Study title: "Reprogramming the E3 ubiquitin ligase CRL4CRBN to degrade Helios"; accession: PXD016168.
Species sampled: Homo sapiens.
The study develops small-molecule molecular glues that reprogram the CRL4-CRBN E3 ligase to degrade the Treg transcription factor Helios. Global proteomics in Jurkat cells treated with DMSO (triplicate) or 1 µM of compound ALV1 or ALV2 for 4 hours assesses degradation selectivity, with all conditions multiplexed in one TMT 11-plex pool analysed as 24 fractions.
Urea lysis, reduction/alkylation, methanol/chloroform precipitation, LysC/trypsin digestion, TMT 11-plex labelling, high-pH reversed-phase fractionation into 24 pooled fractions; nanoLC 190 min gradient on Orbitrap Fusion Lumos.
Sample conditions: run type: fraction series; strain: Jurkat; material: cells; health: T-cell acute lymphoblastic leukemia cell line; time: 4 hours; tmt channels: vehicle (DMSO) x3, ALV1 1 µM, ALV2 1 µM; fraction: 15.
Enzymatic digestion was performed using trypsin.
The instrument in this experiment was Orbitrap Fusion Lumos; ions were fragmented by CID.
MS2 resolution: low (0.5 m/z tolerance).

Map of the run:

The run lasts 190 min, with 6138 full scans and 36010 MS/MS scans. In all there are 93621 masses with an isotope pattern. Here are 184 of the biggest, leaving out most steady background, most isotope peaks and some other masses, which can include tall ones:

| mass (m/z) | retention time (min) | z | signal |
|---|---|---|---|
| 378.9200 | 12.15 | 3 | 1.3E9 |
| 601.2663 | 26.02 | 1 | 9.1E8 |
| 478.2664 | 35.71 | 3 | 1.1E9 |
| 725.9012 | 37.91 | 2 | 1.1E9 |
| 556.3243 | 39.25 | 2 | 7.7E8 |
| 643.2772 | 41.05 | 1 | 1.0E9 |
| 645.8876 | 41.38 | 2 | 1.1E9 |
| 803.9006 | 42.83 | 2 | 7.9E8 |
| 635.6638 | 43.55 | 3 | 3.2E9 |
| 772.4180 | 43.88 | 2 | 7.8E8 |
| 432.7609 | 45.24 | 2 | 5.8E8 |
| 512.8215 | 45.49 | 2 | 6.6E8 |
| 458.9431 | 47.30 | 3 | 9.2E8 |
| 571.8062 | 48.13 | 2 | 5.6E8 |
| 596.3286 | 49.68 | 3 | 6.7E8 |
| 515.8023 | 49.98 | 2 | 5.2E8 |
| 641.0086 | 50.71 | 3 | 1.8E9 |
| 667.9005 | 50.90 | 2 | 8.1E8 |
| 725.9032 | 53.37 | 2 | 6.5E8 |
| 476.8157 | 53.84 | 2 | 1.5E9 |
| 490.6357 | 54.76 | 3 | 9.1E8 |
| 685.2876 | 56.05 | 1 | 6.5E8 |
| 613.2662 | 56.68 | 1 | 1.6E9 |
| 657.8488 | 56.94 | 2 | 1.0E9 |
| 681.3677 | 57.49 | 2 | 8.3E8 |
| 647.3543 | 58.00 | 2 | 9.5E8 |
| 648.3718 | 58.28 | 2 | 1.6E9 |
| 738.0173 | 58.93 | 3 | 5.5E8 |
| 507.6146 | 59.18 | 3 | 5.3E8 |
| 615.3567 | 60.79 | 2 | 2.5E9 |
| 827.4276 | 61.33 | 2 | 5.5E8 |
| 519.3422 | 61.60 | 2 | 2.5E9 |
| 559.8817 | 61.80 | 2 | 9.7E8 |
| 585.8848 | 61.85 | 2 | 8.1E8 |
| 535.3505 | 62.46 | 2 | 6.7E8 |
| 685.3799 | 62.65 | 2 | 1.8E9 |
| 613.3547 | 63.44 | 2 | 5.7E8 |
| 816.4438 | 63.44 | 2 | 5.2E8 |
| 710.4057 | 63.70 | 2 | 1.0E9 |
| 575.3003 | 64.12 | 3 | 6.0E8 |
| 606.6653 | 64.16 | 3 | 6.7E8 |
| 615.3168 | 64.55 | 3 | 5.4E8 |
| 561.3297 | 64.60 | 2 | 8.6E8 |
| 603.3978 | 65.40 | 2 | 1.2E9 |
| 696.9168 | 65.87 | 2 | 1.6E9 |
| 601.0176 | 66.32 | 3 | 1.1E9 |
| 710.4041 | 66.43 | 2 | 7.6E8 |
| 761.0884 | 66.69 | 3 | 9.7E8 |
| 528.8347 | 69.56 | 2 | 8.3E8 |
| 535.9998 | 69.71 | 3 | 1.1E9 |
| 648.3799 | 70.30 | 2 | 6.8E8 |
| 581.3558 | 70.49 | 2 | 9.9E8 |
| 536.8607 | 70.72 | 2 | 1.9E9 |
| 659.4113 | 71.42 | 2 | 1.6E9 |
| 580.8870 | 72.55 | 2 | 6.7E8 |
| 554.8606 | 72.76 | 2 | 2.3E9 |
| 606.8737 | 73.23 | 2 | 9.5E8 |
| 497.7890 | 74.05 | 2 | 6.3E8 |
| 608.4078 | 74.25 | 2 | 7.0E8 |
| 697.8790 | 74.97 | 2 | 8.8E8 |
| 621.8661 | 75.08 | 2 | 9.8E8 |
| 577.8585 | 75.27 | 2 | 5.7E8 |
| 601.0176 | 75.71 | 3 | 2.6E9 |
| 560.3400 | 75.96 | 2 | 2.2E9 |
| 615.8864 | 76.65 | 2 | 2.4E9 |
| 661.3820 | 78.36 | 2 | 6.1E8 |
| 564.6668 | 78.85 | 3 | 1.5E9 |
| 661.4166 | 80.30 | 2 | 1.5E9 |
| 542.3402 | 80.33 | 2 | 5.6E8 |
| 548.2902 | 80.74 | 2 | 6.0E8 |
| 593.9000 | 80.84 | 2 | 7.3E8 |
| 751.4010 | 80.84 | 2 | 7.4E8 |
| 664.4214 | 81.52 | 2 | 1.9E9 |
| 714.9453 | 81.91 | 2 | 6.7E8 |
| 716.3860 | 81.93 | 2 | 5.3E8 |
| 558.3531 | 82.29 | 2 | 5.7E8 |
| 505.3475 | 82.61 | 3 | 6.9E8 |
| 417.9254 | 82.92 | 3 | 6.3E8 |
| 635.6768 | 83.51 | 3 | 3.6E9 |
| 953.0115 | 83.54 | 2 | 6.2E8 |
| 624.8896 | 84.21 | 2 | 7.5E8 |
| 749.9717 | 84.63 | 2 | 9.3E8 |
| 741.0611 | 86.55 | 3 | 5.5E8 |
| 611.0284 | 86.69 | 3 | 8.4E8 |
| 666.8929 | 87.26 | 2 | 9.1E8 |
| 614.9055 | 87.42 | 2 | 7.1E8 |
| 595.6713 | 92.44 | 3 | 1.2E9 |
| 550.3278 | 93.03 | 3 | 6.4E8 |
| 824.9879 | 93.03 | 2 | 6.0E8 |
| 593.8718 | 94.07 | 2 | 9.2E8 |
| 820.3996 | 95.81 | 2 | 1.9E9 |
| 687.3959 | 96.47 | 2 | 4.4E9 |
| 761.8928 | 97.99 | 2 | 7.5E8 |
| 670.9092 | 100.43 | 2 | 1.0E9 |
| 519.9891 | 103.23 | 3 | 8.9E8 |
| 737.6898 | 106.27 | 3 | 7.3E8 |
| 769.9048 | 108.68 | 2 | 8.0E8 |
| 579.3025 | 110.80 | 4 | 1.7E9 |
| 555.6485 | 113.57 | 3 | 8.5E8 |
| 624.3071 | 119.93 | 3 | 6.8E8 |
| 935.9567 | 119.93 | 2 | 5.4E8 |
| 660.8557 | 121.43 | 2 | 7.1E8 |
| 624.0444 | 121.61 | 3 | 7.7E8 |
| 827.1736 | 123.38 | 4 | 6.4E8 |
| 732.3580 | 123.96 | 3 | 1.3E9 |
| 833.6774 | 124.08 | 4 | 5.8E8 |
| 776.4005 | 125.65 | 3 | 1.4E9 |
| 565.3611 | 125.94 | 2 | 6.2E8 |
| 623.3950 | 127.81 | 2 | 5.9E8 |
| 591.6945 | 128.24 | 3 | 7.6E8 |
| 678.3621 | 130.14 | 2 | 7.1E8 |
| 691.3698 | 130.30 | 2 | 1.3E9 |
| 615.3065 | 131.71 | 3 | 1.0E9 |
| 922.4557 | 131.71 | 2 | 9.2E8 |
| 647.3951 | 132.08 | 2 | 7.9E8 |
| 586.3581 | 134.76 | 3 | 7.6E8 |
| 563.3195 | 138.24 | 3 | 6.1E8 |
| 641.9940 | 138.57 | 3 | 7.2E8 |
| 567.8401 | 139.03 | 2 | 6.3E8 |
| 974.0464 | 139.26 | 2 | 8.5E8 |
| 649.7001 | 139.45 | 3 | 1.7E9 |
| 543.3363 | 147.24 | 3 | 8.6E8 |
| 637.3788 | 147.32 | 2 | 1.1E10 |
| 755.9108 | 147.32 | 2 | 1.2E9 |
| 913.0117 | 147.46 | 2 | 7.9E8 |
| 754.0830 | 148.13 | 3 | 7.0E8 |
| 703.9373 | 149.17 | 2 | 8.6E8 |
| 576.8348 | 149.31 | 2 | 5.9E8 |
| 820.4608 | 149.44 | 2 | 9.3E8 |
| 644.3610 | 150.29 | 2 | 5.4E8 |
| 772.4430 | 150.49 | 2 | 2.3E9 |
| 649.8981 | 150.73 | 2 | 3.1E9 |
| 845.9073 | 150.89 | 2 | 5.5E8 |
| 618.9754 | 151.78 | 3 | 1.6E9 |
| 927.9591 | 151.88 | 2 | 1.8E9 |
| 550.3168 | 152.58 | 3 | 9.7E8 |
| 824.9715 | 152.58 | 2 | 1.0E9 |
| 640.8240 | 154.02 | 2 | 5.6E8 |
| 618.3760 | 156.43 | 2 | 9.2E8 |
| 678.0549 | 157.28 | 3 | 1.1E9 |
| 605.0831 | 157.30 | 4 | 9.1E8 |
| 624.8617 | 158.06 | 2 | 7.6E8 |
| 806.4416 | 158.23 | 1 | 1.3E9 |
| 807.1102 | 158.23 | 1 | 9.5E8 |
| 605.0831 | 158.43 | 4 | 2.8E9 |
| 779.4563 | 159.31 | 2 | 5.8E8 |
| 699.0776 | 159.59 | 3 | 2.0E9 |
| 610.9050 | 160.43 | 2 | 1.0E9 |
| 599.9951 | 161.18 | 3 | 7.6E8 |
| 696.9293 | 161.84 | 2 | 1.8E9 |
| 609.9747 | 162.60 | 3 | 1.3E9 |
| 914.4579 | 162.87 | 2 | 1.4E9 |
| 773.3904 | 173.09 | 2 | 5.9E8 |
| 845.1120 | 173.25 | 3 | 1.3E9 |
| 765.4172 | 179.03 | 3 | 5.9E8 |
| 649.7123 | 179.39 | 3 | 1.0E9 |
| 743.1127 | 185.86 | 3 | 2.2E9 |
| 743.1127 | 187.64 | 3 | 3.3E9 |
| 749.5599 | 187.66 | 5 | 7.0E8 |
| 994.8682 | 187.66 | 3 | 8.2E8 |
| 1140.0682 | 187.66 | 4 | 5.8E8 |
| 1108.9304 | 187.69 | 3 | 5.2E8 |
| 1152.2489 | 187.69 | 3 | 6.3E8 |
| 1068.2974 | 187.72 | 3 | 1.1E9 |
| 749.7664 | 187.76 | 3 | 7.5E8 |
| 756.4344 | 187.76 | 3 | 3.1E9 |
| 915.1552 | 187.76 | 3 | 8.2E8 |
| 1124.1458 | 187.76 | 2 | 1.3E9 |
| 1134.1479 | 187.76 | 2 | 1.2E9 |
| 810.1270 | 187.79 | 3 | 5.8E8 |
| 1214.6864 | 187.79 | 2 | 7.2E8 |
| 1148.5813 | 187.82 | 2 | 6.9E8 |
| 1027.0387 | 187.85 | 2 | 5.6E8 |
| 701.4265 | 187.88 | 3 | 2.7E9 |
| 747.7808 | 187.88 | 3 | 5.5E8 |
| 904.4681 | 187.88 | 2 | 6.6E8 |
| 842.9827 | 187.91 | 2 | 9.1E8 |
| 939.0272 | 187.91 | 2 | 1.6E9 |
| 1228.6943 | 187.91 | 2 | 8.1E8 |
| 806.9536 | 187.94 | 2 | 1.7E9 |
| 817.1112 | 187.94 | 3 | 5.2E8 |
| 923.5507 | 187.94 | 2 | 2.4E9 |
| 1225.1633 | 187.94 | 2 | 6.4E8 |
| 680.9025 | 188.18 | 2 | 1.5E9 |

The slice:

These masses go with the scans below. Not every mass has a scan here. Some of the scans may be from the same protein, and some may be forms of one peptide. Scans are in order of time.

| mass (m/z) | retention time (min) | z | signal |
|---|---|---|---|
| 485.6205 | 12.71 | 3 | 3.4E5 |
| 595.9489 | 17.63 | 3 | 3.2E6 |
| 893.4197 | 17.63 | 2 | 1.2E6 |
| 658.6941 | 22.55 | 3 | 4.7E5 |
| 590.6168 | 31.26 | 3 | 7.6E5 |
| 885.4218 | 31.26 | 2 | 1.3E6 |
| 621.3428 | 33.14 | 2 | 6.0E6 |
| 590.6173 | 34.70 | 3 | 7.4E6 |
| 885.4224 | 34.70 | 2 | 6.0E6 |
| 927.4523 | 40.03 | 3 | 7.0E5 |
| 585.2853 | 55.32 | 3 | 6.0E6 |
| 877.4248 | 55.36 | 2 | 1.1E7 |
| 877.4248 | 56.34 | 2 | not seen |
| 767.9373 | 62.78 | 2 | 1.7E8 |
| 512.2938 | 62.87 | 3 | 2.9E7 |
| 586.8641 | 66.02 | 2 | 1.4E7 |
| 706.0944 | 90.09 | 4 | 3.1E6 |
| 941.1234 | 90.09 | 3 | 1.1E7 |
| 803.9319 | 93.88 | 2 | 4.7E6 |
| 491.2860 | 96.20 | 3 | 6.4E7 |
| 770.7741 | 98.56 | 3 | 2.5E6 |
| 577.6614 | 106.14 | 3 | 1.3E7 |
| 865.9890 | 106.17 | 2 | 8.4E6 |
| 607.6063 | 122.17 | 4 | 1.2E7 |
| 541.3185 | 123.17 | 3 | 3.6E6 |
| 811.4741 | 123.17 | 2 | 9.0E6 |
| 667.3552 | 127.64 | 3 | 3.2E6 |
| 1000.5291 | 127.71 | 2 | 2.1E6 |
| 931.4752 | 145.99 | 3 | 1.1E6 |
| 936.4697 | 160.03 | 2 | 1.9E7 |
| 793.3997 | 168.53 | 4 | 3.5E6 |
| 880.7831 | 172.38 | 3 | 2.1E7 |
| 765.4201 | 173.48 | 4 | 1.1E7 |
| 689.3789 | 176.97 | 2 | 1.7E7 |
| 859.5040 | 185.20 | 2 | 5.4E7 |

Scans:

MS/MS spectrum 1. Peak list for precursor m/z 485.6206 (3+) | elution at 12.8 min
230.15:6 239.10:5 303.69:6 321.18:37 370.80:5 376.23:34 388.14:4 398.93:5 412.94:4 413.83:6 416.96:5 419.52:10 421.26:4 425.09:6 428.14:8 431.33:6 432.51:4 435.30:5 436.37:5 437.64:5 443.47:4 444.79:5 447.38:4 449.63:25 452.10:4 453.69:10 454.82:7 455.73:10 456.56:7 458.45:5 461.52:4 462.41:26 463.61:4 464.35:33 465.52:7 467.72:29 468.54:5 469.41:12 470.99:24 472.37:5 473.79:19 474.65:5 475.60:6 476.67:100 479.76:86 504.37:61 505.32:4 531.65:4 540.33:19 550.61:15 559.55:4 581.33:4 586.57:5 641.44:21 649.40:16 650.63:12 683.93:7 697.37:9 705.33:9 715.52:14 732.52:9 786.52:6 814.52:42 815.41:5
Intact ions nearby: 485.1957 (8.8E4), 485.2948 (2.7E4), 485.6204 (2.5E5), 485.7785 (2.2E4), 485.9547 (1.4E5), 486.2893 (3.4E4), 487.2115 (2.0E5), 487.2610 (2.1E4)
Assigned peaks:
- b7^2+, 476.67
- p-18^3+, 479.76
- y2, 504.37
- b6, 814.52
- y3^2+, 321.18
- y1, 376.23
- y3, 641.44
- b8^2+, 540.33
- b5, 715.52
- b5-18, 697.37
- b6 isotope, 815.41
- y2 isotope, 505.32
Top candidate: [TMT6plex]-VQNGSVHQK[TMT6plex] (0.95)
Source protein: YTH domain-containing family protein 2 (YTHDF2, Q9Y5A9)

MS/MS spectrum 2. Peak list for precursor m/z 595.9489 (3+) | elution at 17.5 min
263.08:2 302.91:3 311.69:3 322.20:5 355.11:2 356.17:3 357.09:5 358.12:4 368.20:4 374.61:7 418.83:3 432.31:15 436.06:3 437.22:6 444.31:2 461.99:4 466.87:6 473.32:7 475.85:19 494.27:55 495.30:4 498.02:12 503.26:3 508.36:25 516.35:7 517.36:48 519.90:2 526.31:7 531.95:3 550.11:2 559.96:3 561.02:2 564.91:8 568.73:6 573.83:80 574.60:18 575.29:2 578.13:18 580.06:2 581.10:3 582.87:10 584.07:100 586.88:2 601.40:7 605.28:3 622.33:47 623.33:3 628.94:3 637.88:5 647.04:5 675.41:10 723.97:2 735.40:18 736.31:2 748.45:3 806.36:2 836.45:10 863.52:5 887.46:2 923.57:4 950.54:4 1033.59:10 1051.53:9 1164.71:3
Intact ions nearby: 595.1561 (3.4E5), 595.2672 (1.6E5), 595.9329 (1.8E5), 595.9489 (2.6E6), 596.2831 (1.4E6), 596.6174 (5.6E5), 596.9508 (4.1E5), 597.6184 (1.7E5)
Assigned peaks:
- b9-18^2+, 573.83
- y4, 494.27
- b8-18^2+, 517.36
- y5, 622.33
- b7^2+, 475.85
- y6, 735.40
- b6^2+, 432.31
- b11^2+, 675.41
- y7, 836.45
- b8-18, 1033.59
- b9^2+, 582.87
- b8, 1051.53
- b8^2+, 526.31
- b3, 473.32
- b4, 601.40
- y3, 437.22
- y2, 322.20
- b6, 863.52
- b10-18^2+, 637.88
- b10^2+, 647.04
- y4 isotope, 495.30
- y6^2+, 368.20
- b7, 950.54
- y8, 923.57
- y5-17, 605.28
- y5 isotope, 623.33
- y7^2+, 418.83
- b9, 1164.71
- y5^2+, 311.69
- b5, 748.45
- y6 isotope, 736.31
Top candidate: [TMT6plex]-GSVQM[Oxidation]DSTLQGDM[Oxidation]R (0.99)
Source protein: Eukaryotic translation initiation factor 2D (EIF2D, P41214)

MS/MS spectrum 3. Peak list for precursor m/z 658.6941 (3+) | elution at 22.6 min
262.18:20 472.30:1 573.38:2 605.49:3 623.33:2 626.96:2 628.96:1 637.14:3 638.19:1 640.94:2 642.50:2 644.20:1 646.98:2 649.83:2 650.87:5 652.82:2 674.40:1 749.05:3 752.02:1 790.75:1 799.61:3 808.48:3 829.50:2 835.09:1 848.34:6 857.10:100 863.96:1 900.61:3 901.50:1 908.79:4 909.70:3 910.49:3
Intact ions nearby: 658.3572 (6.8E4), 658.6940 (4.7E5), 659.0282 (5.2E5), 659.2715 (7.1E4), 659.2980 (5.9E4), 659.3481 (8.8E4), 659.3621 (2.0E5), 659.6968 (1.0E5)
Assigned peaks:
- b11^2+, 857.10
- y2, 262.18
- b7^2+, 650.87
- b9^2+, 749.05
- b10^2+, 799.61
- b12^2+, 900.61
- b5, 829.50
- y8^2+, 573.38
- y6, 674.40
Top candidate: [TMT6plex]-LENNENK[TMT6plex]PVTN[Deamidated]SR (0.99)
Source protein: YTH domain-containing family protein 2 (YTHDF2, Q9Y5A9)

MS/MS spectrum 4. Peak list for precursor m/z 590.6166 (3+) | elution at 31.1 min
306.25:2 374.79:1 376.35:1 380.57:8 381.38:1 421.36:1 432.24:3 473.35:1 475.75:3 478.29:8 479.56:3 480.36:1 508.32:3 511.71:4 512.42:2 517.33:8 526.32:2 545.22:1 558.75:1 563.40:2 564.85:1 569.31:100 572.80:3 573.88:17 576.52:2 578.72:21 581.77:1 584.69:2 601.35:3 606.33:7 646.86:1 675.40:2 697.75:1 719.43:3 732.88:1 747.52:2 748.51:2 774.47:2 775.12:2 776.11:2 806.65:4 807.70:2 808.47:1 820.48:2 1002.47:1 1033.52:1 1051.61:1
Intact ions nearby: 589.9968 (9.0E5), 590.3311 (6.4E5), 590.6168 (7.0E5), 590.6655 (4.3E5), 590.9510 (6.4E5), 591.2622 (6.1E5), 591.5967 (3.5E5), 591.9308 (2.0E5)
Against scan 2, the neutral mass is about 16.00 Da lighter. Shared peaks include scan 2's b4, b5, b6^2+, b7^2+, b8 and b11^2+. Moved by the same mass: that scan's y2 to 306.25, y4 to 478.29, y5 to 606.33, y6 to 719.43, y7 to 820.48.
Assigned peaks:
- b9-18^2+, 573.88
- y4, 478.29
- b8-18^2+, 517.33
- y5, 606.33
- y9^2+, 511.71
- y6, 719.43
- b7^2+, 475.75
- b4, 601.35
- b6^2+, 432.24
- y2, 306.25
- b5, 748.51
- y7, 820.48
- b11^2+, 675.40
- b8, 1051.61
Top candidate: [TMT6plex]-GSVQM[Oxidation]DSTLQGDMR (0.90)
Source protein: Eukaryotic translation initiation factor 2D (EIF2D, P41214)

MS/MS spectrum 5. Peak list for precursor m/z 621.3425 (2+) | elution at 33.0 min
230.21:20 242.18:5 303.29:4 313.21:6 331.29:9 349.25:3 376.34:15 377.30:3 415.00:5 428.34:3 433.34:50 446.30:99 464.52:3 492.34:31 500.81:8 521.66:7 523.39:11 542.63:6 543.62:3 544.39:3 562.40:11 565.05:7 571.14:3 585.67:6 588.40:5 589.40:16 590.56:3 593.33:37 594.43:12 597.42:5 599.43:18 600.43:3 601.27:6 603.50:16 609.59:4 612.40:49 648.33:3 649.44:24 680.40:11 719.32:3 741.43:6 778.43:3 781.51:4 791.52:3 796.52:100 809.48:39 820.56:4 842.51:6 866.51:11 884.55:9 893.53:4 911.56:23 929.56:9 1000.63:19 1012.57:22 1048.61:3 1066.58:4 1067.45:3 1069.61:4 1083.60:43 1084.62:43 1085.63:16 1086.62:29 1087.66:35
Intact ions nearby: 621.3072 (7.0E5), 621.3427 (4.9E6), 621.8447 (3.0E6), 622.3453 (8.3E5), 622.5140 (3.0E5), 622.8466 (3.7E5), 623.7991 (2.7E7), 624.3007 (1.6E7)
Assigned peaks:
- y5, 796.52
- b2, 446.30
- y2, 433.34
- p-18^2+, 612.40
- b5, 809.48
- b3, 593.33
- y4, 649.44
- y6, 911.56
- y1, 376.34
- b3 isotope, 594.43
- y3, 562.40
- b6, 866.51
- b4, 680.40
- b1, 331.29
- a5, 781.51
- y6-18, 893.53
- a1, 303.29
- b5-18, 791.52
- y3-18, 544.39
- b2-18, 428.34
- y1 isotope, 377.30
- y5-18, 778.43
Top candidate: [TMT6plex]-TDFSEGK[TMT6plex] (0.99)
Source protein: DnaJ homolog subfamily C member 13 (DNAJC13, O75165)

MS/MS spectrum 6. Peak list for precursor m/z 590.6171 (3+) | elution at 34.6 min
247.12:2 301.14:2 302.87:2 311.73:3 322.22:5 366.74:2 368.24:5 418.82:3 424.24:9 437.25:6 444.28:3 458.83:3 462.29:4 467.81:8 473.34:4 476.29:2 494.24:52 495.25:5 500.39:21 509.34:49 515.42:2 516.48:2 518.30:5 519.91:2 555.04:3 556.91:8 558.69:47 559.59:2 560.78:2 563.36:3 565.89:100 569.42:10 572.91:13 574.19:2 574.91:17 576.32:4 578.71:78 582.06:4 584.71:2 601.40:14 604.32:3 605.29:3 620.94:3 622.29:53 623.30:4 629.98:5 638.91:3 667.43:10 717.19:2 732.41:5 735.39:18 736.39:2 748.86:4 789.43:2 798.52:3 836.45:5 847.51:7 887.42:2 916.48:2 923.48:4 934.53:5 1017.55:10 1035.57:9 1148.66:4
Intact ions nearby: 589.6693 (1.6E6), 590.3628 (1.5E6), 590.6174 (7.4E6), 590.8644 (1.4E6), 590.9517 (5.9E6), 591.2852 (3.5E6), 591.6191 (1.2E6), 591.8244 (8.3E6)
Compared with scan 2, the neutral mass is about 16.00 Da lighter. The peaks in common include scan 2's y4, y5, y5^2+, y6, y6^2+, y7, y7^2+ and y8. Shifted by that mass, divided by the ion's charge: that scan's b5 to 732.41, b6 to 847.51, b6^2+ to 424.24, b7 to 934.53, b7^2+ to 467.81.
Assigned peaks:
- b9-18^2+, 565.89
- y5, 622.29
- y4, 494.24
- b8-18^2+, 509.34
- y6, 735.39
- b9^2+, 574.91
- b4, 601.40
- b8-18, 1017.55
- b11^2+, 667.43
- b6^2+, 424.24
- b8, 1035.57
- b7^2+, 467.81
- b6, 847.51
- y3, 437.25
- y2, 322.22
- b8^2+, 518.30
- y4 isotope, 495.25
- y7, 836.45
- y6^2+, 368.24
- b5, 732.41
- b10-18^2+, 629.98
- b7, 934.53
- b3, 473.34
- y8^2+, 462.29
- y10-18^2+, 576.32
- b9, 1148.66
- y8, 923.48
- y5 isotope, 623.30
- b13^2+, 798.52
- b10^2+, 638.91
- b7-18^2+, 458.83
- y7^2+, 418.82
- y5^2+, 311.73
- y5-17, 605.29
- y5-18, 604.32
- y6 isotope, 736.39
Top candidate: [TMT6plex]-GSVQMDSTLQGDM[Oxidation]R (0.99)
Source protein: Eukaryotic translation initiation factor 2D (EIF2D, P41214)

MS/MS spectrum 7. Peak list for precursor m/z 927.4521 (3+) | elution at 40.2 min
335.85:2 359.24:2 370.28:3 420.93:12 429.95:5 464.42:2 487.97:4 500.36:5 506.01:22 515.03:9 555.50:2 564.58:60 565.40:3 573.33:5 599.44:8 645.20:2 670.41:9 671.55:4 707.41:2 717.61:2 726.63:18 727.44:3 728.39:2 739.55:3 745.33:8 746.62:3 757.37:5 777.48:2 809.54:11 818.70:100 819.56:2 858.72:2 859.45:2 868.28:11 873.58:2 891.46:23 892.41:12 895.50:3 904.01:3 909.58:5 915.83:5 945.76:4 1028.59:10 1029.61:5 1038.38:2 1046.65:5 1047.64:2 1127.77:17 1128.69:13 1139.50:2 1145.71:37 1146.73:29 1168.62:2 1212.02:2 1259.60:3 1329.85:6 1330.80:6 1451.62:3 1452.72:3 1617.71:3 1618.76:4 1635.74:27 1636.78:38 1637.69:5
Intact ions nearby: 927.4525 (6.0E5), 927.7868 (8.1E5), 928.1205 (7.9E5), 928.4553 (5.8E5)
Assigned peaks:
- y15^2+, 818.70
- b10, 1145.71
- b10 isotope, 1146.73
- y15, 1635.74
- y8, 891.46
- y13^2+, 726.63
- b10-18, 1127.77
- y8 isotope, 892.41
- y16^2+, 868.28
- y15-18^2+, 809.54
- b9-18 or b19-18^2+, 1028.59
- b5, 670.41
- b4, 599.44
- b12 isotope, 1330.80
- b12, 1329.85
- b9, 1046.65
- b3, 500.36
- y17-18^2+, 909.58
- y15-17, 1618.76
- b5 isotope, 671.55
- y15-18, 1617.71
- b6-18, 739.55
- y13, 1451.62
- y13 isotope, 1452.72
- y9, 1038.38
- b9 isotope, 1047.64
- y6, 707.41
- y10, 1139.50
- y3, 359.24
Top candidate: [TMT6plex]-AQAVASTSTVPSPSQTM[Oxidation]PSC[Carbamidomethyl]TSPSR (0.99)
Source protein: AN1-type zinc finger protein 2B (ZFAND2B, Q8WV99)

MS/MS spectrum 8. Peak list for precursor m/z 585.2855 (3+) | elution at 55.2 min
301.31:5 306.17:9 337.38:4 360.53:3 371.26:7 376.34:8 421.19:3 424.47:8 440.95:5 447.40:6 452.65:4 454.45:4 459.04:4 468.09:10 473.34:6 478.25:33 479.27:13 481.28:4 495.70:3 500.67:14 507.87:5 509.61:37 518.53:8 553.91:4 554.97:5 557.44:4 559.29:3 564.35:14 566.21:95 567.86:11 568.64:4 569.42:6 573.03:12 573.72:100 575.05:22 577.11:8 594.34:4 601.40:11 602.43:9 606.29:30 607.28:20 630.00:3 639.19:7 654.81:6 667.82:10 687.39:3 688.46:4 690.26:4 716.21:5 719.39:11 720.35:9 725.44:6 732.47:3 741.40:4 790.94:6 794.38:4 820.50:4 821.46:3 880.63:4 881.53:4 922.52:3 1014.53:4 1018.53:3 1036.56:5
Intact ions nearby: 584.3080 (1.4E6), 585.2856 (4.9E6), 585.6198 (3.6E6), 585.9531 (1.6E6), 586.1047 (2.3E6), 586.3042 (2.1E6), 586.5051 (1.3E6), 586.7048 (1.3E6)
Relative to scan 4, the neutral mass is about 15.99 Da lighter. Recurring here: scan 4's b4, y2, y4, y5, y6 and y7. Shifted by that mass, divided by the ion's charge: that scan's b5 to 732.47, b6^2+ to 424.47, b7^2+ to 468.09, b11^2+ to 667.82.
Assigned peaks:
- b9-18^2+, 566.21
- b8-18^2+, 509.61
- y4, 478.25
- y5, 606.29
- b9^2+, 575.05
- y4 isotope, 479.27
- b4, 601.40
- y6, 719.39
- b11^2+, 667.82
- b7^2+, 468.09
- y2, 306.17
- y10^2+, 577.11
- b6^2+, 424.47
- b3, 473.34
- y7, 820.50
- y3, 421.19
- b5, 732.47
- b8-17, 1018.53
Top candidate: [TMT6plex]-GSVQMDSTLQGDMR (0.99)
Source protein: Eukaryotic translation initiation factor 2D (EIF2D, P41214)

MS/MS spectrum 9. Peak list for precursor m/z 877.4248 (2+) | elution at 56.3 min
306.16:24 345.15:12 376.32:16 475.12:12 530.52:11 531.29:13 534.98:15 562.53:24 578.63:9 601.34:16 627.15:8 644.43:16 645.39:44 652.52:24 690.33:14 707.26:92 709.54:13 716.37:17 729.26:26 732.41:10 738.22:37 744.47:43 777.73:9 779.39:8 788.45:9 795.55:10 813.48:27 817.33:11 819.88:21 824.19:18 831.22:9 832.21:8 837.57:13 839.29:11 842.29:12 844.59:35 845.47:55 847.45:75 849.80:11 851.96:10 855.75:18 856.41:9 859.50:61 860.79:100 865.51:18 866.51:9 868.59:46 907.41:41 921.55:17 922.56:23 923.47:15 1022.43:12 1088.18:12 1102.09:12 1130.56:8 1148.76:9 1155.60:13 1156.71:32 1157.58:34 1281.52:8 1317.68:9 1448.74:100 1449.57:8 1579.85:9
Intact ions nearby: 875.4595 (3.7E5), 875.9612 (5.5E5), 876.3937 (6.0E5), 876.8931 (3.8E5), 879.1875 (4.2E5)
The same neutral mass as scan 8, in a different charge state. Shared peaks include that scan's b4, b5 and y2.
Assigned peaks:
- b12, 1448.74
- b6, 847.45
- p-18^2+, 868.59
- y8, 907.41
- y2, 306.16
- b4, 601.34
- y9, 1022.43
- b5, 732.41
- b9, 1148.76
- b13, 1579.85
- b9-18, 1130.56
- y11, 1281.52
- b12 isotope, 1449.57
Top candidate: [TMT6plex]-GSVQMDSTLQGDMR (0.99)
Source protein: Eukaryotic translation initiation factor 2D (EIF2D, P41214)

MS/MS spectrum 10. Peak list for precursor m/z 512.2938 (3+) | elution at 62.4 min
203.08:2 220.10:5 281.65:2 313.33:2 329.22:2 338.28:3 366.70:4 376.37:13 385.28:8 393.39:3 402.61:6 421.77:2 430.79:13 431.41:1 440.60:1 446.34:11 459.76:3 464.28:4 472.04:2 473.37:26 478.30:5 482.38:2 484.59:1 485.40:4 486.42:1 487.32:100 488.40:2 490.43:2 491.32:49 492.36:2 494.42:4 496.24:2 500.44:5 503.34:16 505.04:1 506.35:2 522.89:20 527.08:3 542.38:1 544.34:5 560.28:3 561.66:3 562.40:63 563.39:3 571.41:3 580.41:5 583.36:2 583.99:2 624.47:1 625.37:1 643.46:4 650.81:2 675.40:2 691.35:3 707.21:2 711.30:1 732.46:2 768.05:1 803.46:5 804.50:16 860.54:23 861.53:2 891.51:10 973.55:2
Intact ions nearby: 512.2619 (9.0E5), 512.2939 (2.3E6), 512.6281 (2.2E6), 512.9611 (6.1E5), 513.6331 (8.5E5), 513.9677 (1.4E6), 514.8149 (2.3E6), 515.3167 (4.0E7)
Assigned peaks:
- b8^2+, 487.32
- y3, 562.40
- y2, 491.32
- y2-18, 473.37
- b7, 860.54
- b9^2+, 522.89
- y1, 376.37
- b7^2+, 430.79
- b8-18^2+, 478.30
- b10^2+, 580.41
- y3-18, 544.34
- b6, 803.46
- b3, 485.40
- b5, 643.46
- y5^2+, 366.70
- y3 isotope, 563.39
- b10-18^2+, 571.41
- y4^2+, 338.28
- y2 isotope, 492.36
- b1, 329.22
- b7 isotope, 861.53
- b8, 973.55
- y5, 732.46
- b3 isotope, 486.42
Top candidate: [TMT6plex]-VGVGTC[Carbamidomethyl]GIADK[TMT6plex] (0.99)
Source protein: Survival of motor neuron-related-splicing factor 30 (SMNDC1, O75940)

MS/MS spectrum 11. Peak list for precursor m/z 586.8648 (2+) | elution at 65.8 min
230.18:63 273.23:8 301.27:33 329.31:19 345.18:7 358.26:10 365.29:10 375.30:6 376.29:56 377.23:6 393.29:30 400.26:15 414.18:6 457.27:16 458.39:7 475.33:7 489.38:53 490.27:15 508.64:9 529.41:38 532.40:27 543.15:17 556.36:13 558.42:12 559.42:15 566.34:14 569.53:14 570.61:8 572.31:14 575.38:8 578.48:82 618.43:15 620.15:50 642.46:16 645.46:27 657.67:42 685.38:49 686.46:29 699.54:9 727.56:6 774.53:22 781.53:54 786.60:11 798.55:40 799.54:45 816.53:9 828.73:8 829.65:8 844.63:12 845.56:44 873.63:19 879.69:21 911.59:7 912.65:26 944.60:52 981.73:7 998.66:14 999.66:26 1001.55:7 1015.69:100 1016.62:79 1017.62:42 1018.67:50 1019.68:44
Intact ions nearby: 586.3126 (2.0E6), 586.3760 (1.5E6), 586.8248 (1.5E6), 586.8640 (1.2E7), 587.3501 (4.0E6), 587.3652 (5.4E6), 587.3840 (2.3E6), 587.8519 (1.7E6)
Assigned peaks:
- b4, 685.38
- b5, 798.55
- a1, 301.27
- b1, 329.31
- b2, 457.27
- b7, 998.66
- a3, 558.42
- y7, 844.63
- y3-17, 358.26
- b6, 911.59
- b7-17, 981.73
- y3, 375.30
Top candidate: [TMT6plex]-VQEVILSR (0.90)
Source protein: tRNA-splicing endonuclease subunit Sen2 (TSEN2, Q8NCE0)

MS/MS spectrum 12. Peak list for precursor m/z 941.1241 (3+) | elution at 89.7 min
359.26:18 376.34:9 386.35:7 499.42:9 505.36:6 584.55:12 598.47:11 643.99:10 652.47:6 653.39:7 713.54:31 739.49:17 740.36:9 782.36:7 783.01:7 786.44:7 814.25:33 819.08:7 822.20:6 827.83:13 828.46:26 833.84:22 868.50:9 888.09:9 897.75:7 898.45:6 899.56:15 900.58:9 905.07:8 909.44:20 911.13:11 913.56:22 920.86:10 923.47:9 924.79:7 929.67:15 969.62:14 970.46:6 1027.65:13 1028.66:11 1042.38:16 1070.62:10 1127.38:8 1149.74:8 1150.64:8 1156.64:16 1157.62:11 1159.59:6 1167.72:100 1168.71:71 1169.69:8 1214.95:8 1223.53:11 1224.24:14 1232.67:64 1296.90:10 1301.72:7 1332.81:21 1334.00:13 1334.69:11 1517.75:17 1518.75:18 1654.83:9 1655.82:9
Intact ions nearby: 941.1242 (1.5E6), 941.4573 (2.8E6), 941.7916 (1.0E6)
Assigned peaks:
- y8, 1167.72
- y8 isotope, 1168.71
- y13^2+, 833.84
- b12 isotope, 1518.75
- b1, 359.26
- b12, 1517.75
- y4, 739.49
- b17^2+, 1042.38
- b8, 1156.64
- b6, 899.56
- y6, 969.62
- b7, 1027.65
- b13^2+, 827.83
- y8^2+, 584.55
- a4, 598.47
- b7 isotope, 1028.66
- b8 isotope, 1157.62
- y7, 1070.62
- b6 isotope, 900.58
- y4 isotope, 740.36
- b13 isotope, 1655.82
- y1, 376.34
- y5, 868.50
- b13, 1654.83
- y8-18, 1149.74
- y18^2+, 1127.38
- b13-18^2+, 819.08
- b5, 786.44
- y2, 505.36
- y3, 652.47
- y6 isotope, 970.46
Top candidate: [TMT6plex]-EPLGC[Carbamidomethyl]LQEGSGC[Carbamidomethyl]HPTTESFEK[TMT6plex] (0.99)
Source protein: tRNA-splicing endonuclease subunit Sen2 (TSEN2, Q8NCE0)

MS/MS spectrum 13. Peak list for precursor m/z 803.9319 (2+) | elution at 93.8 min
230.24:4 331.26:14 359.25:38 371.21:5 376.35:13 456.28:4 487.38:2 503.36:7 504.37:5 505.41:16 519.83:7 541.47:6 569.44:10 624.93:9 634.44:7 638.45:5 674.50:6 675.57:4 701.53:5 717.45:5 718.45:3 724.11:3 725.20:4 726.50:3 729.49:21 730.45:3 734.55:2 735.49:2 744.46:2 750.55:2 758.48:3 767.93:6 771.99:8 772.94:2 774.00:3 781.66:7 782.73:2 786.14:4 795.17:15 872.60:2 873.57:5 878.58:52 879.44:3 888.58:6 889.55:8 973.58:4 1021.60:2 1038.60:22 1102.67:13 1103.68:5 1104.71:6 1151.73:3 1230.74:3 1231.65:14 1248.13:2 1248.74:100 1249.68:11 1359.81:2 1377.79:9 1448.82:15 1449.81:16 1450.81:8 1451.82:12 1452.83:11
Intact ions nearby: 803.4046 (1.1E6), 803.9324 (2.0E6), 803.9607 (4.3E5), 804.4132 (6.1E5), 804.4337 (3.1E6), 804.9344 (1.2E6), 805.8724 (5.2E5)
Assigned peaks:
- y8, 1248.74
- y5, 878.58
- b1, 359.25
- y6, 1038.60
- b4, 729.49
- y2, 505.41
- p-18^2+, 795.17
- b8, 1231.65
- a1, 331.26
- y1, 376.35
- b7, 1102.67
- y8 isotope, 1249.68
- b3, 569.44
- y8^2+, 624.93
- y3, 634.44
- y6^2+, 519.83
- a3, 541.47
- b7 isotope, 1103.68
- a4, 701.53
- b2, 456.28
- b6, 973.58
- b4 isotope, 730.45
- y7, 1151.73
- y5 isotope, 879.44
- y8-18, 1230.74
- y6-17, 1021.60
- y2-18, 487.38
Top candidate: [TMT6plex]-EPIC[Carbamidomethyl]PFEEK[TMT6plex] (0.99)
Source protein: Zinc finger protein 561 (ZNF561, Q8N587) (or a close relative)

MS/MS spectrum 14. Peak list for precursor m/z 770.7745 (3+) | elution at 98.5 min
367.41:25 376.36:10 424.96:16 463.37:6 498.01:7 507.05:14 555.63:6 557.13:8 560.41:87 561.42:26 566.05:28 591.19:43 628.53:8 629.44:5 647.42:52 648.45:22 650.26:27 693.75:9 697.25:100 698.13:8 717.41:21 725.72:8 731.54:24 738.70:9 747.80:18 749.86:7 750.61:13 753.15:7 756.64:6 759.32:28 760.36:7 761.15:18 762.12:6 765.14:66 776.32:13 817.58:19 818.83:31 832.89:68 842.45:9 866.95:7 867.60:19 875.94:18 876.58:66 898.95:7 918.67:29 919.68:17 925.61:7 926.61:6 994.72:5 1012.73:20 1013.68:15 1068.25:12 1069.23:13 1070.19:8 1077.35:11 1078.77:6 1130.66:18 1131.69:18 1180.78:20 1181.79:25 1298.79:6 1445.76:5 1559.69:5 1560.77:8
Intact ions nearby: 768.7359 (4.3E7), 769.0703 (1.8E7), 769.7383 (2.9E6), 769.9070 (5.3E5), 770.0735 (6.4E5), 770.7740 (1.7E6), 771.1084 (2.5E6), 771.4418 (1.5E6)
Assigned peaks:
- b11^2+, 697.25
- y3, 560.41
- b14^2+, 832.89
- p-18^3+, 765.14
- y4, 647.42
- b9^2+, 591.19
- y7, 918.67
- y9^2+, 566.05
- y11^2+, 650.26
- y3 isotope, 561.42
- y4 isotope, 648.45
- b7, 1012.73
- b9, 1180.78
- y6, 817.58
- b12^2+, 747.80
- y9, 1130.66
- b15^2+, 875.94
- y7 isotope, 919.68
- b7 isotope, 1013.68
- b7^2+, 507.05
- b13^2+, 776.32
- y1, 376.36
- b12-18^2+, 738.70
- y15^2+, 842.45
- y12^2+, 693.75
- b3, 628.53
- y9-18^2+, 557.13
- b6, 925.61
- y13^2+, 749.86
- b15-18^2+, 866.95
- y2, 463.37
- y11, 1298.79
- b8^2+, 555.63
- b7-18, 994.72
Top candidate: [TMT6plex]-RELPSLSPAPDTGLSPSK[TMT6plex] (0.99)
Source protein: Phosphatidylinositol 4-kinase beta (PI4KB, Q9UBF8)

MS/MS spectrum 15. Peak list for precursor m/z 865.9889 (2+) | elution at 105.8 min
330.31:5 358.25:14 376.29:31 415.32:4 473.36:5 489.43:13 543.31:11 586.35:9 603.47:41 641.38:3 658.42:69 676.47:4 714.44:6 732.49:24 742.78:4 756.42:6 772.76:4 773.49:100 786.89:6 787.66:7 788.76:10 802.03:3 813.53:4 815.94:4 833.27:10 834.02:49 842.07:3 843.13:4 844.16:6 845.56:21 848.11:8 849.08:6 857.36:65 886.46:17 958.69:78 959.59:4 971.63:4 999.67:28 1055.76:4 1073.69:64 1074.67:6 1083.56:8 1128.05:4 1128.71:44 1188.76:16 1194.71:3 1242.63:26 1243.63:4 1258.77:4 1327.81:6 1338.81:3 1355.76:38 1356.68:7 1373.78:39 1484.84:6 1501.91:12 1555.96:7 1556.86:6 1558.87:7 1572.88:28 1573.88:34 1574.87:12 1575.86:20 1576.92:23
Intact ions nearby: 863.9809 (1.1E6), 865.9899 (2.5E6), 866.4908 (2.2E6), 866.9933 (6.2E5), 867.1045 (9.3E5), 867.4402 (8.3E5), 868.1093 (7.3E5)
Assigned peaks:
- b5, 773.49
- y6, 958.69
- b4, 658.42
- p-18^2+, 857.36
- y7, 1073.69
- b8, 1128.71
- y3, 603.47
- y10, 1373.78
- b10, 1355.76
- y1, 376.29
- b7, 999.67
- b9, 1242.63
- y4, 732.49
- y5, 845.56
- b6, 886.46
- y8, 1188.76
- b1, 358.25
- y2, 489.43
- b3, 543.31
- b10 isotope, 1356.68
- a10, 1327.81
- b5-17, 756.42
- y7 isotope, 1074.67
- y4-18, 714.44
- a1, 330.31
- a7, 971.63
- b9 isotope, 1243.63
- y6 isotope, 959.59
- b2, 415.32
- y7-18, 1055.76
- b4-17, 641.38
- b10-17, 1338.81
Top candidate: [TMT6plex]-QGQDDLLENIK[TMT6plex] (0.99)
Source protein: Heat shock factor protein 2 (HSF2, Q03933)

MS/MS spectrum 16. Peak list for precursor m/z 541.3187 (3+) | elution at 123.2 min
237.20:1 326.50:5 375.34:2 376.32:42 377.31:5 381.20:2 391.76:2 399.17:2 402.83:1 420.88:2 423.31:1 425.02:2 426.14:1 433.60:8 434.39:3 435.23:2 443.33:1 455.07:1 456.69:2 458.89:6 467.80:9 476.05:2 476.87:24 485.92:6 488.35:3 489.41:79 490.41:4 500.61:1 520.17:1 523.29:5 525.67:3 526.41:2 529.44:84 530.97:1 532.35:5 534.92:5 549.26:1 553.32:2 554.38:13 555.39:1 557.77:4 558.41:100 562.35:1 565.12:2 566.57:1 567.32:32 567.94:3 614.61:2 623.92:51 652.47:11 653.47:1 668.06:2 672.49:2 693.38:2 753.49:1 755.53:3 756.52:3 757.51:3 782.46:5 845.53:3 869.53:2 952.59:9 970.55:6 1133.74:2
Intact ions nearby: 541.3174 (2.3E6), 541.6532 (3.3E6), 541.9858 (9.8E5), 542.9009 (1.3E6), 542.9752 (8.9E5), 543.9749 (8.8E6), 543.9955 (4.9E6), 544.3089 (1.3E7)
Assigned peaks:
- b9-18^2+, 558.41
- y2, 489.41
- b10^2+, 623.92
- y1, 376.32
- b9^2+, 567.32
- b8-18^2+, 476.87
- b4, 554.38
- y3, 652.47
- b8-18, 952.59
- b8^2+, 485.92
- b8, 970.55
- y7^2+, 534.92
- b6, 782.46
- y2 isotope, 490.41
- b6^2+, 391.76
- y5^2+, 420.88
- b7, 869.53
- y3 isotope, 653.47
- b4 isotope, 555.39
Top candidate: [TMT6plex]-PAGVPMSTYLK[TMT6plex] (0.99)
Source protein: Ubiquinol-cytochrome c reductase complex assembly factor 6 (UQCC6, Q69YU5)

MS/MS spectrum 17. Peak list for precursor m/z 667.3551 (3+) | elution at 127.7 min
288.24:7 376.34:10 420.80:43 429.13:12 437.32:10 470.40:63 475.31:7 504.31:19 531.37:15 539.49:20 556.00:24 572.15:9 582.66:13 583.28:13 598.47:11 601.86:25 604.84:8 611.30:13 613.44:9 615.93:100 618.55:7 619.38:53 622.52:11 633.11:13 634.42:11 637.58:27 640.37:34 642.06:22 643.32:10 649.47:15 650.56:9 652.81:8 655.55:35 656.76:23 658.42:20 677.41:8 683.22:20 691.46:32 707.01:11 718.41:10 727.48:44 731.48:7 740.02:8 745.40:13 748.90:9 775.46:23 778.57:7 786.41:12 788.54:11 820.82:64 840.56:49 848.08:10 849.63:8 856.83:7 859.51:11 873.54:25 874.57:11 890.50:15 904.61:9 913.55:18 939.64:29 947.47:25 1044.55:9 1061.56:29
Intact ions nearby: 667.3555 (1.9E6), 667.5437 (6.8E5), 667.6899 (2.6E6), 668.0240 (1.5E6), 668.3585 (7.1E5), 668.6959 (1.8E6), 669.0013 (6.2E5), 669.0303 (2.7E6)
Assigned peaks:
- b7^2+, 470.40
- y5, 619.38
- b6, 840.56
- b5, 727.48
- b6^2+, 420.80
- b12^2+, 691.46
- b7, 939.64
- y10, 1061.56
- y12^2+, 637.58
- y9, 947.47
- b9^2+, 556.00
- y7, 775.46
- b11^2+, 642.06
- y4, 504.31
- b16^2+, 913.55
- y10^2+, 531.37
- y8, 890.50
- b4, 598.47
- y6, 718.41
- b13^2+, 748.90
- b16-18^2+, 904.61
- b10^2+, 613.44
- y10-17, 1044.55
- b13-18^2+, 740.02
- y2, 288.24
Top candidate: [TMT6plex]-GTPLELVNGDGVDSEIR (0.99)
Source protein: Phosphatidylinositol 4-kinase beta (PI4KB, Q9UBF8)

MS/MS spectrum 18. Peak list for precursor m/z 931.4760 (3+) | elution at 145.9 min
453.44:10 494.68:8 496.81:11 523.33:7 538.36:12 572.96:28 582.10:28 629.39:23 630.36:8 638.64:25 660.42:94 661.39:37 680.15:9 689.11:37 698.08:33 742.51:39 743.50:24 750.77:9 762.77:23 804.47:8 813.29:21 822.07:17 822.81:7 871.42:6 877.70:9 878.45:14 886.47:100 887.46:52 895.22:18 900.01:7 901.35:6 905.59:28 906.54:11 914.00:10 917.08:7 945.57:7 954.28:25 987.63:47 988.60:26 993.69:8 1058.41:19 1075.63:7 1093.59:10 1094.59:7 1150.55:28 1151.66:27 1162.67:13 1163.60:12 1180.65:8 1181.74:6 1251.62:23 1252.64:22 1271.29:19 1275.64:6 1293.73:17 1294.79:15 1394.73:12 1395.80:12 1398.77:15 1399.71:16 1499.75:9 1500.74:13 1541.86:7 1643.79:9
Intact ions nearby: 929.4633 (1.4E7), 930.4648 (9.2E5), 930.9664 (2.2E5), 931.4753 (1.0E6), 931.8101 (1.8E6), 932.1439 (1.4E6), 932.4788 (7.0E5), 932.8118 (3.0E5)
Assigned peaks:
- y8, 886.47
- y6, 660.42
- y8 isotope, 887.46
- y9, 987.63
- b5, 742.51
- b11-18^2+, 689.11
- y6 isotope, 661.39
- b11^2+, 698.08
- y10, 1150.55
- b6, 905.59
- y9 isotope, 988.60
- b15^2+, 954.28
- b5 isotope, 743.50
- b4, 629.39
- y11, 1251.62
- y11 isotope, 1252.64
- b13^2+, 822.07
- b10, 1293.73
- y12 isotope, 1399.71
- y12, 1398.77
- b10 isotope, 1294.79
- b9-18, 1162.67
- b11, 1394.73
- b11 isotope, 1395.80
- b7^2+, 496.81
- b6 isotope, 906.54
- b8, 1093.59
- b6^2+, 453.44
- y13, 1499.75
- y13^2+, 750.77
- b16-18^2+, 993.69
- b9, 1180.65
- b4 isotope, 630.36
- b8-18, 1075.63
- b12, 1541.86
- b8 isotope, 1094.59
- b10-18, 1275.64
- b9 isotope, 1181.74
- y16^2+, 901.35
Top candidate: [TMT6plex]-NDGIIYSTSLTFTYTPEPGPRPH (0.99)
Source protein: Recombining binding protein suppressor of hairless (RBPJ, Q06330)

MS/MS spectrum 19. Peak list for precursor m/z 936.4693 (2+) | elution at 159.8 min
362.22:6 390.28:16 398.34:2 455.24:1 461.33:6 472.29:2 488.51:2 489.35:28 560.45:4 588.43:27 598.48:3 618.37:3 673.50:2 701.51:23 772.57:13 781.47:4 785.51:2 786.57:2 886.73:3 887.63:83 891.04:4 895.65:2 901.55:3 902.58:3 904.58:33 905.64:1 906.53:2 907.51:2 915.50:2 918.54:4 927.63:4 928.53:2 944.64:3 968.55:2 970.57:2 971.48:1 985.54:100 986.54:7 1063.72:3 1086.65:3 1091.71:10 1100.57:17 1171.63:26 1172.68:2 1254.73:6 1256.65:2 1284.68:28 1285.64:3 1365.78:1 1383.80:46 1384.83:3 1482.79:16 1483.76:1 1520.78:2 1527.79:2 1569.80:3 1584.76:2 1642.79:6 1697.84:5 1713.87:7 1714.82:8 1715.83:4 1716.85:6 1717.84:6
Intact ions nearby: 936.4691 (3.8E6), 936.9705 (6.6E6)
Assigned peaks:
- y7, 985.54
- b6, 887.63
- y11, 1383.80
- y3 or b2, 489.35
- y10, 1284.68
- b3, 588.43
- y9, 1171.63
- b4, 701.51
- y8, 1100.57
- y12, 1482.79
- b1, 390.28
- b5, 772.57
- b8, 1091.71
- y7 isotope, 986.54
- b9, 1254.73
- a1, 362.22
- a2, 461.33
- b12, 1697.84
- a3, 560.45
- y5, 781.47
- b11, 1569.80
- y11 isotope, 1384.83
- a8, 1063.72
- b7, 944.64
- y4, 618.37
- y10 isotope, 1285.64
- y9 isotope, 1172.68
- y12 isotope, 1483.76
Top candidate: [TMT6plex]-C[Carbamidomethyl]VVLADGFYEWQR (0.99)
Source protein: Abasic site processing protein HMCES (HMCES, Q96FZ2)

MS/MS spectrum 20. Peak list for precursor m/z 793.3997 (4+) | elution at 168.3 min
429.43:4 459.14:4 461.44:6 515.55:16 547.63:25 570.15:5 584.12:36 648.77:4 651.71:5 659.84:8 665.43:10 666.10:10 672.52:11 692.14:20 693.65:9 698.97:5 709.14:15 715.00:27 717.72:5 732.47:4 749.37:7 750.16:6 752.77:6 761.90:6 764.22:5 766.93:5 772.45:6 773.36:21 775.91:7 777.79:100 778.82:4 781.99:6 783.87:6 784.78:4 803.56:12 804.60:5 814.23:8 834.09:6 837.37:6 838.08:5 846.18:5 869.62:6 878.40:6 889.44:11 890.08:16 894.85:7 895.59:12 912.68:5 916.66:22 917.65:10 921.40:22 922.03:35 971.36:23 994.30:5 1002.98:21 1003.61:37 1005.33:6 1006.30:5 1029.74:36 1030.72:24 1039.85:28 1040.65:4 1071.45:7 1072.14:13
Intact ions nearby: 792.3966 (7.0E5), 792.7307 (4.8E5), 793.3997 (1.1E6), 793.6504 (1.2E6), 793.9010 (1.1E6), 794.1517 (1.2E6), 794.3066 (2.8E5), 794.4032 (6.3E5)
Assigned peaks:
- b7, 1029.74
- b8^2+, 584.12
- b16^2+, 1039.85
- y16^3+, 715.00
- y7^2+, 547.63
- b7 isotope, 1030.72
- b6, 916.66
- y14^2+, 921.40
- y15^2+, 1002.98
- b11^2+, 773.36
- y10^2+, 692.14
- a3 or b7^2+, 515.55
- b5, 803.56
- b4, 672.52
- b6 isotope, 917.65
- b9^2+, 665.43
- b5 isotope, 804.60
Top candidate: [TMT6plex]-LLSEMLLHYSQEDSSDGDRELM[Oxidation]K[TMT6plex] (0.99)
Source protein: ADP-ribosylation factor-binding protein GGA3 (GGA3, Q9NZ52)

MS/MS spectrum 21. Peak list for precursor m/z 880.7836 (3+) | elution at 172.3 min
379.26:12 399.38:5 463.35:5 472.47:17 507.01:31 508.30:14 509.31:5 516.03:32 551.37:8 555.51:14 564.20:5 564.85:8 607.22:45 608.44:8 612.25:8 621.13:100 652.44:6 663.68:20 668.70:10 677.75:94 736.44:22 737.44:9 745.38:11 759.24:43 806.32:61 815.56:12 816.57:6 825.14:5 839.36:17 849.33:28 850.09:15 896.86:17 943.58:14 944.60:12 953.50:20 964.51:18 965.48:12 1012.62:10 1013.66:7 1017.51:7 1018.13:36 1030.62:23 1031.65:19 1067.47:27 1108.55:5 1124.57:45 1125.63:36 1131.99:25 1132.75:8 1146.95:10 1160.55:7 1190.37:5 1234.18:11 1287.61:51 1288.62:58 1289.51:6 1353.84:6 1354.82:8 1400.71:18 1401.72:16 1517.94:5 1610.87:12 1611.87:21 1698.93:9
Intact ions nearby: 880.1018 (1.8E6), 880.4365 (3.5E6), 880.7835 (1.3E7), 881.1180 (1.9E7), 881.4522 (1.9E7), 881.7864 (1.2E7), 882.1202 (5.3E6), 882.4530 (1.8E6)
Assigned peaks:
- b9^2+, 621.13
- b10^2+, 677.75
- y13^2+, 806.32
- y10, 1287.61
- y9, 1124.57
- y5, 607.22
- b11^2+, 759.24
- y9 isotope, 1125.63
- b7^2+, 516.03
- y14^2+ or y7, 849.33
- b16^2+, 1067.47
- b17^2+, 1131.99
- b7, 1030.62
- y6, 736.44
- y8, 964.51
- y11, 1400.71
- b6^2+, 472.47
- b12^2+, 839.36
- b13^2+, 896.86
- y11 isotope, 1401.72
- y4, 508.30
- b6, 943.58
- y13, 1610.87
- b5, 815.56
- y8 isotope, 965.48
- y3, 379.26
- b7-18, 1012.62
- y6 isotope, 737.44
- b3, 551.37
- b15^2+, 1017.51
- b18^2+, 1160.55
- b5 isotope, 816.57
- b4, 652.44
- b10, 1353.84
- y4 isotope, 509.31
Top candidate: [TMT6plex]-LAHTYQSPLLYC[Carbamidomethyl]DLEVEGFR (0.99)
Source protein: Centromere protein M (CENPM, Q9NSP4)

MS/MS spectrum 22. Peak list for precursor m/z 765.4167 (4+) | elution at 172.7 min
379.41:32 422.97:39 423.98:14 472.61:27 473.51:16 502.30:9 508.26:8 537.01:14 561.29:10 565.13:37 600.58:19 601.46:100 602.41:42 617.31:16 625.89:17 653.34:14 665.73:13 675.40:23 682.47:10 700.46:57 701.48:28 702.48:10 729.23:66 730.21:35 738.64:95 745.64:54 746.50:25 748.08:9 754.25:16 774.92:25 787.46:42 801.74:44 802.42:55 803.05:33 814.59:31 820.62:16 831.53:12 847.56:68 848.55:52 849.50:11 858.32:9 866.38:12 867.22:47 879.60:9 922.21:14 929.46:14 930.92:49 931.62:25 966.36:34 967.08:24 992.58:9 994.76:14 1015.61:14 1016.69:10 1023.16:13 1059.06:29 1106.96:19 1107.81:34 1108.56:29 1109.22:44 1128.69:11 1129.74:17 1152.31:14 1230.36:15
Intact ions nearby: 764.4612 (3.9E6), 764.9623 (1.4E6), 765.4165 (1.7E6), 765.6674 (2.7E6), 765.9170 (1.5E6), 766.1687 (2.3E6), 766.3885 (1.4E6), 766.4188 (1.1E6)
Assigned peaks:
- y4 or b4, 601.46
- b6, 847.56
- b12^2+, 729.23
- b5, 700.46
- y12^2+, 802.42
- y11^2+, 745.64
- y14^2+, 930.92
- y19^3+, 787.46
- y6^2+, 422.97
- y15^2+, 966.36
- y5^2+, 379.41
- b5 isotope, 701.48
- y18^2+, 1106.96
- y8^2+, 537.01
- b15^2+, 929.46
- b8, 1015.61
- y13^2+, 866.38
- b9, 1128.69
- b5-18 or y16^3+, 682.47
- b8 isotope, 1016.69
- a3, 502.30
Top candidate: [TMT6plex]-TAQAVFPAIAQEIC[Carbamidomethyl]QEEVSRPAGK[TMT6plex] (0.99)
Source protein: Cell division control protein 6 homolog (CDC6, Q99741)

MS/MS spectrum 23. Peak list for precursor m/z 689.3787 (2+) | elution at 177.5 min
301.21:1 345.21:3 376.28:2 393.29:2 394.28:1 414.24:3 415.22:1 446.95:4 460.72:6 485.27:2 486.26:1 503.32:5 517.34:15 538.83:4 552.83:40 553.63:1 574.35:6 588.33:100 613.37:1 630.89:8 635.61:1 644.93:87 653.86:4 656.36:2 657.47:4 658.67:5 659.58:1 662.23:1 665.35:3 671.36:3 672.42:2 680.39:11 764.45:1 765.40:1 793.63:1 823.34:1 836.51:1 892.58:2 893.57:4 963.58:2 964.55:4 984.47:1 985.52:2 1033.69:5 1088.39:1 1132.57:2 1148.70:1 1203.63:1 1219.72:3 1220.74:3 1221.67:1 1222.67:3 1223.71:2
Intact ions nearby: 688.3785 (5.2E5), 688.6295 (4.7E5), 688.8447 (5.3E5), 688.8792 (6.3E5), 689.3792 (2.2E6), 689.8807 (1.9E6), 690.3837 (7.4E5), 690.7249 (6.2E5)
Assigned peaks: -
Top candidate: no reliable match

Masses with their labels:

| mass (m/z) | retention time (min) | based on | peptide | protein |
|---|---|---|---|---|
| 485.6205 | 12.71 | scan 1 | [TMT6plex]-VQNGSVHQK[TMT6plex] | YTHDF2 |
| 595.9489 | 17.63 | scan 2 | [TMT6plex]-GSVQM[Oxidation]DSTLQGDM[Oxidation]R | EIF2D |
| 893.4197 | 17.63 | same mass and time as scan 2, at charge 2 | [TMT6plex]-GSVQM[Oxidation]DSTLQGDM[Oxidation]R | EIF2D |
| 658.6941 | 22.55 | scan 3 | [TMT6plex]-LENNENK[TMT6plex]PVTN[Deamidated]SR | YTHDF2 |
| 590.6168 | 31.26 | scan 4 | [TMT6plex]-GSVQM[Oxidation]DSTLQGDMR | EIF2D |
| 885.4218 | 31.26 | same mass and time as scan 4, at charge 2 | [TMT6plex]-GSVQM[Oxidation]DSTLQGDMR | EIF2D |
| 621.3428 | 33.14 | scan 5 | [TMT6plex]-TDFSEGK[TMT6plex] | DNAJC13 |
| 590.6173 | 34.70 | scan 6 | [TMT6plex]-GSVQMDSTLQGDM[Oxidation]R | EIF2D |
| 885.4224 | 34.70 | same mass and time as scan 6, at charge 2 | [TMT6plex]-GSVQMDSTLQGDM[Oxidation]R | EIF2D |
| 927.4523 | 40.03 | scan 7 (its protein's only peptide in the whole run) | [TMT6plex]-AQAVASTSTVPSPSQTM[Oxidation]PSC[Carbamidomethyl]TSPSR | ZFAND2B (rests on one peptide) |
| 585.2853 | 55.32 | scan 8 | [TMT6plex]-GSVQMDSTLQGDMR | EIF2D |
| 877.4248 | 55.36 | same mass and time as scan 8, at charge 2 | [TMT6plex]-GSVQMDSTLQGDMR | EIF2D |
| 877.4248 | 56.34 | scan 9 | [TMT6plex]-GSVQMDSTLQGDMR | EIF2D |
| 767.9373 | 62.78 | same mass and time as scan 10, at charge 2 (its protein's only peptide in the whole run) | [TMT6plex]-VGVGTC[Carbamidomethyl]GIADK[TMT6plex] | SMNDC1 (rests on one peptide) |
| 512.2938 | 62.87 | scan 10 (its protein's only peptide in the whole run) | [TMT6plex]-VGVGTC[Carbamidomethyl]GIADK[TMT6plex] | SMNDC1 (rests on one peptide) |
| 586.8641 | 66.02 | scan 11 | [TMT6plex]-VQEVILSR | TSEN2 |
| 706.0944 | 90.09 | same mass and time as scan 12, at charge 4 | [TMT6plex]-EPLGC[Carbamidomethyl]LQEGSGC[Carbamidomethyl]HPTTESFEK[TMT6plex] | TSEN2 |
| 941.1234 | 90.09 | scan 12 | [TMT6plex]-EPLGC[Carbamidomethyl]LQEGSGC[Carbamidomethyl]HPTTESFEK[TMT6plex] | TSEN2 |
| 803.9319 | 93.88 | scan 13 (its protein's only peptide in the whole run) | [TMT6plex]-EPIC[Carbamidomethyl]PFEEK[TMT6plex] | ZNF561 (or a close relative) (rests on one peptide) |
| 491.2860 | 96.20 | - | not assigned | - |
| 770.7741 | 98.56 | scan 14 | [TMT6plex]-RELPSLSPAPDTGLSPSK[TMT6plex] | PI4KB |
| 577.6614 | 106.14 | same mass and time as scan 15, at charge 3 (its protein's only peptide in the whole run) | [TMT6plex]-QGQDDLLENIK[TMT6plex] | HSF2 (rests on one peptide) |
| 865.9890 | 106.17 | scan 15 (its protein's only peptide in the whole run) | [TMT6plex]-QGQDDLLENIK[TMT6plex] | HSF2 (rests on one peptide) |
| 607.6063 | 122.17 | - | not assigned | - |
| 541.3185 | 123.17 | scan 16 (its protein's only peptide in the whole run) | [TMT6plex]-PAGVPMSTYLK[TMT6plex] | UQCC6 (rests on one peptide) |
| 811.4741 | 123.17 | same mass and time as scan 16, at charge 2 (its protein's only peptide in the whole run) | [TMT6plex]-PAGVPMSTYLK[TMT6plex] | UQCC6 (rests on one peptide) |
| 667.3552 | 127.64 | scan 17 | [TMT6plex]-GTPLELVNGDGVDSEIR | PI4KB |
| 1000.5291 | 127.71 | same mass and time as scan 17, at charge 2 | [TMT6plex]-GTPLELVNGDGVDSEIR | PI4KB |
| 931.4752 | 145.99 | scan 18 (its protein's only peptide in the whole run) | [TMT6plex]-NDGIIYSTSLTFTYTPEPGPRPH | RBPJ (rests on one peptide) |
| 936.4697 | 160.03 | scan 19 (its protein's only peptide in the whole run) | [TMT6plex]-C[Carbamidomethyl]VVLADGFYEWQR | HMCES (rests on one peptide) |
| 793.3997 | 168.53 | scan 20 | [TMT6plex]-LLSEMLLHYSQEDSSDGDRELM[Oxidation]K[TMT6plex] | GGA3 |
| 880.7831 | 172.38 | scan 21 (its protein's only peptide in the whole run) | [TMT6plex]-LAHTYQSPLLYC[Carbamidomethyl]DLEVEGFR | CENPM (rests on one peptide) |
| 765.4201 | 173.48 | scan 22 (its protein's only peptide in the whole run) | [TMT6plex]-TAQAVFPAIAQEIC[Carbamidomethyl]QEEVSRPAGK[TMT6plex] | CDC6 (rests on one peptide) |
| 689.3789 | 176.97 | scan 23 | not assigned | - |
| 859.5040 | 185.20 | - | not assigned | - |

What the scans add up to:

- Scans 1 and 3: 2 peptides of YTH domain-containing family protein 2 (YTHDF2, Q9Y5A9). These scans cover residues 18-26 and 515-527 of its 579 residues.
- Scans 11 and 12: 2 peptides of tRNA-splicing endonuclease subunit Sen2 (TSEN2, Q8NCE0). These scans cover residues 188-208 and 445-452 of its 465 residues.
- Scans 14 and 17: 2 peptides of Phosphatidylinositol 4-kinase beta (PI4KB, Q9UBF8). These scans cover residues 72-88 and 252-269 of its 816 residues.